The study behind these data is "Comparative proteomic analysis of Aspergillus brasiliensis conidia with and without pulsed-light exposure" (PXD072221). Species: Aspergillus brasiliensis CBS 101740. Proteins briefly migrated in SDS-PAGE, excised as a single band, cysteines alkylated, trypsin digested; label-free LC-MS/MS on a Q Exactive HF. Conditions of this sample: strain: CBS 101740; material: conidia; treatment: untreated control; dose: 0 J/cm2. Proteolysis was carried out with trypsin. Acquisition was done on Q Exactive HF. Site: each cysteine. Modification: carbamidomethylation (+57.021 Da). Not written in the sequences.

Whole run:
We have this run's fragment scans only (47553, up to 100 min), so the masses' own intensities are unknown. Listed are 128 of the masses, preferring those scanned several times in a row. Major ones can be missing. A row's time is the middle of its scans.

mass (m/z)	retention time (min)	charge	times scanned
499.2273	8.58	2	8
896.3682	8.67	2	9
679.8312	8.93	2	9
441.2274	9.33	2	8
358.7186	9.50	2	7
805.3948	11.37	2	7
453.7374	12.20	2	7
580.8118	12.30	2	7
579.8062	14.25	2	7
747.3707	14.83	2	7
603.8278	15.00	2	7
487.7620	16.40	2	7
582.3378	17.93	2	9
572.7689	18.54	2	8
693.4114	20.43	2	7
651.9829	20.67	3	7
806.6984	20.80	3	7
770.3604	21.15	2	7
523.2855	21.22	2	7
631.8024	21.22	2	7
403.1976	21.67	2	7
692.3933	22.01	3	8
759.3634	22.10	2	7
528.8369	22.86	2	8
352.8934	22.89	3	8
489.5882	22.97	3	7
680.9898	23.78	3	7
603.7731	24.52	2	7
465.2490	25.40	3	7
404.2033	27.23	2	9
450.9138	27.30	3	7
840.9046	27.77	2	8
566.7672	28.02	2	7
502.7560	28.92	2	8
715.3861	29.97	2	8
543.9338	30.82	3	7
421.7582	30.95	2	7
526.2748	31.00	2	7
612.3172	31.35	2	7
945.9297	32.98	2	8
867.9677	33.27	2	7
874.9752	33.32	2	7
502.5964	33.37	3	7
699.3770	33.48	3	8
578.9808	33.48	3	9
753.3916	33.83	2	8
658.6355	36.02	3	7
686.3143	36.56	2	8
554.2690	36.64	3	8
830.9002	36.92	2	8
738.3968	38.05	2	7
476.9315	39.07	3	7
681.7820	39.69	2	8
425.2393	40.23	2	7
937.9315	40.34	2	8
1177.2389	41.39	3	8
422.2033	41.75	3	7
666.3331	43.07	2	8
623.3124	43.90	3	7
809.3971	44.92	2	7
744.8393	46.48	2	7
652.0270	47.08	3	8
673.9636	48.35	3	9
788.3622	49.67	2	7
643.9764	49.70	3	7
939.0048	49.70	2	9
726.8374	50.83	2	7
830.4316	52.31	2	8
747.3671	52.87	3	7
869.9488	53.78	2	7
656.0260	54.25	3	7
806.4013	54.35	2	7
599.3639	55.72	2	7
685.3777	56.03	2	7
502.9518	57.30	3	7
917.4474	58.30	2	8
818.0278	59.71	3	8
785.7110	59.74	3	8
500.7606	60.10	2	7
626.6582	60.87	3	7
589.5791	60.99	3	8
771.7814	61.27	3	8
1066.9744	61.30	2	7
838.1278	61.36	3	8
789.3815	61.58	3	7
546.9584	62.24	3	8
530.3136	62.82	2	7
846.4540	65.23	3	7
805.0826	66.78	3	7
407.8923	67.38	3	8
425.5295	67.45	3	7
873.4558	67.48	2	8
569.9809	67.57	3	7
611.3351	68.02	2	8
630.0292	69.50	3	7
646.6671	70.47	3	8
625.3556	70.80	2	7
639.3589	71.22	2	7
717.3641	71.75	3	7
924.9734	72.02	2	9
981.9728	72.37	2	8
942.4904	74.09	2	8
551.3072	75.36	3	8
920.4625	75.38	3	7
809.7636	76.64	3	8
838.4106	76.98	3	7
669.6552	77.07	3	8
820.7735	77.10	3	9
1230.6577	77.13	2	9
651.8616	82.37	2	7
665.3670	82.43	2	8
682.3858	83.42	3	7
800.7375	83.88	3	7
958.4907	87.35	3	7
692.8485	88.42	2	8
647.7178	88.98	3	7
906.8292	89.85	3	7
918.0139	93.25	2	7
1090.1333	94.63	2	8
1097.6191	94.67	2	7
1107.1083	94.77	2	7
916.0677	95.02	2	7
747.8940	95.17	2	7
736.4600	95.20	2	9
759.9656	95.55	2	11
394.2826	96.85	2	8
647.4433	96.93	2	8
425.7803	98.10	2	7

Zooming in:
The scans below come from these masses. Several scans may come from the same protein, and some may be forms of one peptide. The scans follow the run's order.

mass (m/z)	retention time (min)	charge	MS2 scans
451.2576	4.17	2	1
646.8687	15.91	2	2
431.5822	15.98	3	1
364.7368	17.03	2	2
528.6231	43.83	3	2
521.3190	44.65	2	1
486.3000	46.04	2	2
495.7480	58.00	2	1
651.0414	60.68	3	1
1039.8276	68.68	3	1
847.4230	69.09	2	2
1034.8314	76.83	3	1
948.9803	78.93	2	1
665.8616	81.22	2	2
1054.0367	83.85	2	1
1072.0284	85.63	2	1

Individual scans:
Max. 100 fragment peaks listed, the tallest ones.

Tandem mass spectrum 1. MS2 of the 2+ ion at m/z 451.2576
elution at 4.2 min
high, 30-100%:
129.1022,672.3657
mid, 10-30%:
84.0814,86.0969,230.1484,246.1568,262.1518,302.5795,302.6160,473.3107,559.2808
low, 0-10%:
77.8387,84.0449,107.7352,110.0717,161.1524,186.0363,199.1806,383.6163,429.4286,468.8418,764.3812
Fragment assignments: {"y(2) +AR": 246.1568, "y(5) +SPE": 559.2808, "y(6) +I": 672.3657, "b(2) +TK": 230.1484, "immonium E-18": 84.0449, "immonium K-17": 84.0814, "immonium L/I": 86.0969}
Call: TKISPEAR, probability 90%
Source protein: 26S proteasome regulatory subunit RPN2 (ASPBRDRAFT_605661, A0A1L9UHK3)

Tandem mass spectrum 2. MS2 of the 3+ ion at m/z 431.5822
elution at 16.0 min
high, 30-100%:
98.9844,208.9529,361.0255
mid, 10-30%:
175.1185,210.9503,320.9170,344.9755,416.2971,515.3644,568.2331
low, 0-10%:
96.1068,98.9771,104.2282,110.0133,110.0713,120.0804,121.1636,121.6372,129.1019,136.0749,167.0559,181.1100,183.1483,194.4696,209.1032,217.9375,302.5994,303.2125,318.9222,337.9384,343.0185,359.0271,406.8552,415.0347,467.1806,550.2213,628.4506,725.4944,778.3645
Fragment assignments: {"y(1) +R": 175.1185, "y(2) +K": 303.2125, "y(3) +L": 416.2971, "y(4) +V": 515.3644, "y(5) +L": 628.4506, "y(6) +P": 725.4944, "b(2) +HA": 209.1032, "b(4) +EE": 467.1806, "b(5) +T": 568.2331, "b(7) +PL": 778.3645, "b(5)-18": 550.2213, "a(2)": 181.1100, "immonium H": 110.0713}
Call: HAEETPLVLKR, probability 99%
Source protein: 26S proteasome regulatory subunit RPN2 (ASPBRDRAFT_605661, A0A1L9UHK3)

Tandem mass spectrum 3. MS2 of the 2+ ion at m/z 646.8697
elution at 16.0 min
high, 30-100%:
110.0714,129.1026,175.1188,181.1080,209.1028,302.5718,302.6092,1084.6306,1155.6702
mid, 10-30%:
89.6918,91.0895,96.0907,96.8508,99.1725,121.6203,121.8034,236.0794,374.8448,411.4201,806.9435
Fragment assignments: {"y(1) +R": 175.1188, "y(9)": 1084.6306, "y(10) +A": 1155.6702, "b(2) +HA": 209.1028, "a(2)": 181.1080, "immonium H": 110.0714}
Call: HAEETPLVLKR, probability 90%
Source protein: 26S proteasome regulatory subunit RPN2 (ASPBRDRAFT_605661, A0A1L9UHK3)

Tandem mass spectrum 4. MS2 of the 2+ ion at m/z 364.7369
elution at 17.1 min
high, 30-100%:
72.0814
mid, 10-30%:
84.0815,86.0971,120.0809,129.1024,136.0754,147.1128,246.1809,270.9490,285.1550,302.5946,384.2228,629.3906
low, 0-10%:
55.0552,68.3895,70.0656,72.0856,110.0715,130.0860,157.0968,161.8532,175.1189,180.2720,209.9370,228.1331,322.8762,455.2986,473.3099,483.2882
Fragment assignments: {"y(1) +K": 147.1128, "y(2) +V": 246.1809, "y(4) +QV": 473.3099, "y(6) +GV": 629.3906, "b(2) +VG": 157.0968, "b(4) +VQ": 384.2228, "b(5) +V": 483.2882, "y(1)-17": 130.0860, "y(4)-18": 455.2986, "a(2)": 129.1024, "internal VQ": 228.1331, "internal GVQ": 285.1550, "immonium V": 72.0814, "immonium K-17": 84.0815}
Call: VGVQVVK, probability 99%
Source protein: Mannitol 2-dehydrogenase (ASPBRDRAFT_197155, A0A1L9UFL0)

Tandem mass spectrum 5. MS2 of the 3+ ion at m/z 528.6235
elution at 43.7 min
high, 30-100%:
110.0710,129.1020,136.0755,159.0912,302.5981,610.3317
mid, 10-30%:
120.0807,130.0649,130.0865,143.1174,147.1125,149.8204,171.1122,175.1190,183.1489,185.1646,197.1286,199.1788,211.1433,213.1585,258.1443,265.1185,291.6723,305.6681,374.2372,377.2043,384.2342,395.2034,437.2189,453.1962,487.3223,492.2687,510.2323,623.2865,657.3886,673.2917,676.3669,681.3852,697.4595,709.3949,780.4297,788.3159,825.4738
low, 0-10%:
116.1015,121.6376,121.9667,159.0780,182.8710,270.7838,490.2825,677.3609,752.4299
Fragment assignments: {"y(1) +K": 147.1125, "y(3) +TE": 377.2043, "y(4) +I": 490.2825, "y(5) +W": 676.3669, "b(3) +LRN": 384.2342, "b(5) +PE": 610.3317, "b(5)^2": 305.6681, "b(6) +V": 709.3949, "b(7) +A": 780.4297, "y(1)-18": 129.1020, "y(1)-17": 130.0865, "y(2)-18": 258.1443, "immonium W": 159.0912}
Call: LRNPEVAQWITEK, probability 99%
Source protein: Mannitol 2-dehydrogenase (ASPBRDRAFT_197155, A0A1L9UFL0)

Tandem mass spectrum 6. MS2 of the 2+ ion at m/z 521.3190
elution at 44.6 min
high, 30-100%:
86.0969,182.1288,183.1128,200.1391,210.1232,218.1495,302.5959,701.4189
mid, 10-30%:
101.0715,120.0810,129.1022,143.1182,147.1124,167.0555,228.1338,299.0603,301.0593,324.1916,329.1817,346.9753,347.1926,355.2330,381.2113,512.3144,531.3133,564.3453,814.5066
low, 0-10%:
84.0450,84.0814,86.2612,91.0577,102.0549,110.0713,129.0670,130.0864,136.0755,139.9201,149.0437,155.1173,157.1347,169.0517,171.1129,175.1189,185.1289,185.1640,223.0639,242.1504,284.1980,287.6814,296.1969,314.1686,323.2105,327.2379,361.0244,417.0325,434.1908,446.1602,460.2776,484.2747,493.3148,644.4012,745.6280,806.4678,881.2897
Fragment assignments: {"y(1) +K": 147.1124, "y(2) +A": 218.1495, "y(3) +E": 347.1926, "y(4) +I": 460.2776, "y(5) +A": 531.3133, "y(6) +I": 644.4012, "y(7) +G": 701.4189, "y(8) +I": 814.5066, "b(2) +QV": 228.1338, "y(1)-18": 129.1022, "y(1)-17": 130.0864, "y(3)-18": 329.1817, "b(2)-18": 210.1232, "b(3)-18": 323.2105, "b(3)-17": 324.1916, "b(4)-17": 381.2113, "b(5)-18": 493.3148, "b(6)-18": 564.3453, "b(8)-18": 806.4678, "a(1)": 101.0715, "a(2)": 200.1391, "prec-18^2": 512.3144, "internal IG-28": 143.1182, "internal IA-28": 157.1347, "internal IG": 171.1129, "internal IA": 185.1289, "internal GIA": 242.1504, "internal IGI": 284.1980, "internal AIE": 314.1686, "internal IGIA": 355.2330, "immonium E-18": 84.0450, "immonium K-17": 84.0814, "immonium L/I": 86.0969, "immonium E": 102.0549}
Call: QVIGIAIEAK, probability 99%
Source protein: 26S proteasome regulatory subunit RPN2 (ASPBRDRAFT_605661, A0A1L9UHK3)

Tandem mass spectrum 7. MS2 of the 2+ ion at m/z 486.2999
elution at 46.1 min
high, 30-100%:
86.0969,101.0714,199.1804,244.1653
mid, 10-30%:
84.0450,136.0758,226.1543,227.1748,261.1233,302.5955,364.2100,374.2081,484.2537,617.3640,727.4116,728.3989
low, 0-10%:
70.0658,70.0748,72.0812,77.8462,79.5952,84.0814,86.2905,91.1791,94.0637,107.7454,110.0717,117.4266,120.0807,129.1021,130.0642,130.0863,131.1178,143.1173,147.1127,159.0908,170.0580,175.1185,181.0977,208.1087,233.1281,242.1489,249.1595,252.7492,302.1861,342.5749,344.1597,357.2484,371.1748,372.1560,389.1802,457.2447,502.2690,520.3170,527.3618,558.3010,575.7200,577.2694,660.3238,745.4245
Fragment assignments: {"y(1) +K": 147.1127, "y(2) +P": 244.1653, "y(3) +L": 357.2484, "y(4) +Y": 520.3170, "y(5) +P": 617.3640, "y(6) +Q": 745.4245, "b(2) +LL": 227.1748, "y(1)-18": 129.1021, "y(1)-17": 130.0863, "y(2)-18": 226.1543, "y(6)-17": 728.3989, "a(2)": 199.1804, "internal PY-28": 233.1281, "internal LQ": 242.1489, "internal PY": 261.1233, "internal PYL": 374.2081, "internal QPY": 389.1802, "internal LQPY": 502.2690, "immonium P": 70.0658, "immonium Q-17": 84.0450, "immonium K-17": 84.0814, "immonium L/I": 86.0969, "immonium Q": 101.0714, "immonium Y": 136.0758}
Call: LLQPYLPK, probability 99%
Source protein: 26S proteasome regulatory subunit RPN2 (ASPBRDRAFT_605661, A0A1L9UHK3)

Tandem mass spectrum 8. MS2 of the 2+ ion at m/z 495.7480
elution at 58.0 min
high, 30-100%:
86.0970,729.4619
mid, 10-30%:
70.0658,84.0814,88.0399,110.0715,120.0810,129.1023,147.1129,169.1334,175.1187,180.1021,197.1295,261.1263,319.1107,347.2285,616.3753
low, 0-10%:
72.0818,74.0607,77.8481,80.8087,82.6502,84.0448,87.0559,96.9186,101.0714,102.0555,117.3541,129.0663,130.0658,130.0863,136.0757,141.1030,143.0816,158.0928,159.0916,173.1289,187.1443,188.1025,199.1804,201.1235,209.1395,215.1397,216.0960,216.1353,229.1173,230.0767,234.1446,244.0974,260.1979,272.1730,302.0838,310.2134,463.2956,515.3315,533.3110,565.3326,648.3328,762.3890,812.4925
Fragment assignments: {"y(1) +K": 147.1129, "y(2) +S": 234.1446, "y(3) +L": 347.2285, "y(4) +W": 533.3110, "y(5) +D": 648.3328, "b(2) +DN": 230.0767, "y(1)-18": 129.1023, "y(1)-17": 130.0863, "y(2)-18": 216.1353, "a(1)": 88.0399, "immonium K-17": 84.0814, "immonium L/I": 86.0970, "immonium N": 87.0559, "immonium W": 159.0916}
Call: DNLDWLSK, probability 99%
Source protein: 26S proteasome regulatory subunit RPN2 (ASPBRDRAFT_605661, A0A1L9UHK3)

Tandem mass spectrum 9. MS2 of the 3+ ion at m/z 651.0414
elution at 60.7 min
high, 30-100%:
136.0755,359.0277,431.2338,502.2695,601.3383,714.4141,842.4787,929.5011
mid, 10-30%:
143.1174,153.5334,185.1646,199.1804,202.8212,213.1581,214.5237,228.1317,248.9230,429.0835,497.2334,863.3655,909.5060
Fragment assignments: {"y(5)": 431.2338, "y(6) +A": 502.2695, "y(7) +V": 601.3383, "y(8) +I": 714.4141, "y(9) +Q": 842.4787, "y(10) +S": 929.5011, "b(9)": 909.5060, "internal IV-28": 185.1646, "internal IV": 213.1581, "internal LN": 228.1317}
Call: GPLKLNTANLSQIVAAGAGR, probability 90%
Source protein: Mannitol 2-dehydrogenase (ASPBRDRAFT_197155, A0A1L9UFL0)

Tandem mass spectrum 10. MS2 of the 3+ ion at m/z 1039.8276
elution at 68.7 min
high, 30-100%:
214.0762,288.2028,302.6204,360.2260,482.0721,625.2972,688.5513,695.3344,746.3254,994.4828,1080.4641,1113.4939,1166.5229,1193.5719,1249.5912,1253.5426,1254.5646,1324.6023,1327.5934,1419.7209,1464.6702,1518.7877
Fragment assignments: {"y(2) +LR": 288.2028, "y(5) +YED": 695.3344, "y(8) +EGL": 994.4828, "y(10) +GD": 1166.5229, "y(12) +AS": 1324.6023, "b(15)": 1419.7209, "b(16) +V": 1518.7877}
Call: ATDEVIQHGGALGLGVAGM(ox)ASGDEGLYEDLR, probability 90%
Source protein: 26S proteasome regulatory subunit RPN2 (ASPBRDRAFT_605661, A0A1L9UHK3)

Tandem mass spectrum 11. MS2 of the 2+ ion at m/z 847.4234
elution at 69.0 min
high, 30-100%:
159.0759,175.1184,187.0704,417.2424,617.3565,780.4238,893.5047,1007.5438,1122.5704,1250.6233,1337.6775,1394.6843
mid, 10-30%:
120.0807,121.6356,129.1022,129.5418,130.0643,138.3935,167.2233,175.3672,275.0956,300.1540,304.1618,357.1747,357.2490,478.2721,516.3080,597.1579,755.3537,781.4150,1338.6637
Fragment assignments: {"y(1) +R": 175.1184, "y(2) +E": 304.1618, "y(3) +I": 417.2424, "y(4) +V": 516.3080, "y(5) +T": 617.3565, "y(6) +Y": 780.4238, "y(7) +L": 893.5047, "y(8) +N": 1007.5438, "y(9) +D": 1122.5704, "y(10) +Q": 1250.6233, "y(11) +S": 1337.6775, "y(12) +G": 1394.6843, "b(2) +DA": 187.0704, "b(3) +L": 300.1540, "b(4) +G": 357.1747, "a(2)": 159.0759}
Call: DALGSQDNLYTVIER, probability 99%
Source protein: Mannitol 2-dehydrogenase (ASPBRDRAFT_197155, A0A1L9UFL0)

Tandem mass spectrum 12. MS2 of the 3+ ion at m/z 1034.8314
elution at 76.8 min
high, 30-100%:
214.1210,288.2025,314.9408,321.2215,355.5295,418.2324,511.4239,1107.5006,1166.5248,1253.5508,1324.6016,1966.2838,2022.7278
Fragment assignments: {"y(2) +LR": 288.2025, "y(10)": 1166.5248, "y(11) +S": 1253.5508, "y(12) +A": 1324.6016}
Call: ATDEVIQHGGALGLGVAGMASGDEGLYEDLR selected as M+1, probability 55% / something else, probability 45%
Source protein: 26S proteasome regulatory subunit RPN2 (ASPBRDRAFT_605661, A0A1L9UHK3), if the peptide is right

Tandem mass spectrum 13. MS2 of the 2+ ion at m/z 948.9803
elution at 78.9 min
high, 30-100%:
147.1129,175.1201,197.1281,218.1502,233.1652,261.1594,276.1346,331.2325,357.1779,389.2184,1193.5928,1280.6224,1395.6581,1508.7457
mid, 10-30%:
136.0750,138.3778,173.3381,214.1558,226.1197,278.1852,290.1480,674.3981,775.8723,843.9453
Fragment assignments: {"y(1) +K": 147.1129, "y(2) +A": 218.1502, "y(3) +I": 331.2325, "y(6) +ETI": 674.3981, "y(11)": 1193.5928, "y(12) +S": 1280.6224, "y(13) +D": 1395.6581, "y(14) +L": 1508.7457, "b(2) +LF": 261.1594, "b(3) +Q": 389.2184, "a(2)": 233.1652, "internal FQ": 276.1346, "internal QLD": 357.1779}
Call: LFQLDSGGEFEETIIAK, probability 99%
Source protein: 26S proteasome regulatory subunit RPN2 (ASPBRDRAFT_605661, A0A1L9UHK3)

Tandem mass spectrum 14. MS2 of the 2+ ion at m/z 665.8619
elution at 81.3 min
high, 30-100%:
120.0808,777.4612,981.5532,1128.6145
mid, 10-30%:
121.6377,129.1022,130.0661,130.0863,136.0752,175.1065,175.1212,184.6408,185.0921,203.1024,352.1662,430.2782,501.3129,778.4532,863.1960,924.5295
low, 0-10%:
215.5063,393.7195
Fragment assignments: {"y(1) +R": 175.1212, "y(4) +ALA": 430.2782, "y(5) +A": 501.3129, "y(7) +LY": 777.4612, "y(8) +F": 924.5295, "y(9) +G": 981.5532, "y(10) +F": 1128.6145, "b(2) +TT": 203.1024, "b(2)-18": 185.0921, "a(2)": 175.1065, "internal FGF": 352.1662, "immonium F": 120.0808, "immonium Y": 136.0752}
Call: TTFGFLYAALAR, probability 99%
Source protein: Mannitol 2-dehydrogenase (ASPBRDRAFT_197155, A0A1L9UFL0)

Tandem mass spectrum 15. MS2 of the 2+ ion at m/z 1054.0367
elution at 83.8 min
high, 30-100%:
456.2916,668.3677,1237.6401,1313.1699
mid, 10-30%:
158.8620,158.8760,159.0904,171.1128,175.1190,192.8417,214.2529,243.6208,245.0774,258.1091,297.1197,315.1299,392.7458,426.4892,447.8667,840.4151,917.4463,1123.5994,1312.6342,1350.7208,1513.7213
Fragment assignments: {"y(1) +R": 175.1190, "y(4) +PAL": 456.2916, "y(6) +PD": 668.3677, "y(8) +GD": 840.4151, "y(11) +GLL": 1123.5994, "y(12) +N": 1237.6401, "y(13) +I": 1350.7208, "b(2) +QE": 258.1091, "internal GL": 171.1128, "internal DE": 245.0774}
Call: QEAADELINGLLGDPDPALR, probability 90%
Source protein: 26S proteasome regulatory subunit RPN2 (ASPBRDRAFT_605661, A0A1L9UHK3)

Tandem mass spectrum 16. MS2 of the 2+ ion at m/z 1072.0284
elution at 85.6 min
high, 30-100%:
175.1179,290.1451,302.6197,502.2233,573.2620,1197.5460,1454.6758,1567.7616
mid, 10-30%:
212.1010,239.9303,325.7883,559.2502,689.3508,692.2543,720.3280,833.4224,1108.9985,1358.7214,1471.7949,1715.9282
Fragment assignments: {"y(1) +R": 175.1179, "y(2) +D": 290.1451, "y(4) +PD": 502.2233, "y(5) +A": 573.2620, "y(6) +F": 720.3280, "y(10)": 1197.5460, "y(13) +GSI": 1454.6758, "y(14) +I": 1567.7616, "b(7)": 689.3508, "b(9) +GS": 833.4224, "b(6)-17": 559.2502}
Call: GSFANVIGSINSYLFAPDDR, probability 90%
Source protein: Mannitol 2-dehydrogenase (ASPBRDRAFT_197155, A0A1L9UFL0)

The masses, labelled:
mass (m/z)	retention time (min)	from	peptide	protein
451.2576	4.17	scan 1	TKISPEAR	26S proteasome regulatory subunit RPN2 (A0A1L9UHK3)
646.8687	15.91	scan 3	HAEETPLVLKR	26S proteasome regulatory subunit RPN2 (A0A1L9UHK3)
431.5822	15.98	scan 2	HAEETPLVLKR	26S proteasome regulatory subunit RPN2 (A0A1L9UHK3)
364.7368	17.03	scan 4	VGVQVVK	Mannitol 2-dehydrogenase (A0A1L9UFL0)
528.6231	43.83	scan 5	LRNPEVAQWITEK	Mannitol 2-dehydrogenase (A0A1L9UFL0)
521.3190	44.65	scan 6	QVIGIAIEAK	26S proteasome regulatory subunit RPN2 (A0A1L9UHK3)
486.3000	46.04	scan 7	LLQPYLPK	26S proteasome regulatory subunit RPN2 (A0A1L9UHK3)
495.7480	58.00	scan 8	DNLDWLSK	26S proteasome regulatory subunit RPN2 (A0A1L9UHK3)
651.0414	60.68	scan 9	GPLKLNTANLSQIVAAGAGR	Mannitol 2-dehydrogenase (A0A1L9UFL0)
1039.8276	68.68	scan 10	ATDEVIQHGGALGLGVAGM(ox)ASGDEGLYEDLR	26S proteasome regulatory subunit RPN2 (A0A1L9UHK3)
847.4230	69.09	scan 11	DALGSQDNLYTVIER	Mannitol 2-dehydrogenase (A0A1L9UFL0)
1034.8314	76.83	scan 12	ATDEVIQHGGALGLGVAGMASGDEGLYEDLR selected as M+1 (uncertain)	26S proteasome regulatory subunit RPN2 (A0A1L9UHK3), if the peptide is right
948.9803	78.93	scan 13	LFQLDSGGEFEETIIAK	26S proteasome regulatory subunit RPN2 (A0A1L9UHK3)
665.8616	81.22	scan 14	TTFGFLYAALAR	Mannitol 2-dehydrogenase (A0A1L9UFL0)
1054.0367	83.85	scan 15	QEAADELINGLLGDPDPALR	26S proteasome regulatory subunit RPN2 (A0A1L9UHK3)
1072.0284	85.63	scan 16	GSFANVIGSINSYLFAPDDR	Mannitol 2-dehydrogenase (A0A1L9UFL0)

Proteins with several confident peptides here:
- Scans 1, 2, 3, 6, 7, 8, 10, 13 and 15: 8 peptides of 26S proteasome regulatory subunit RPN2 (ASPBRDRAFT_605661, A0A1L9UHK3). These scans cover residues 89-105, 186-196, 221-230, 392-399, 470-477, 504-511, 561-591 and 653-672 of its 1156 residues. Scan 12 may belong here too.
- Scans 4, 5, 9, 11, 14 and 16: 6 peptides of Mannitol 2-dehydrogenase (ASPBRDRAFT_197155, A0A1L9UFL0). These scans cover residues 2-21, 82-96, 100-119, 173-184, 218-230 and 289-295 of its 502 residues.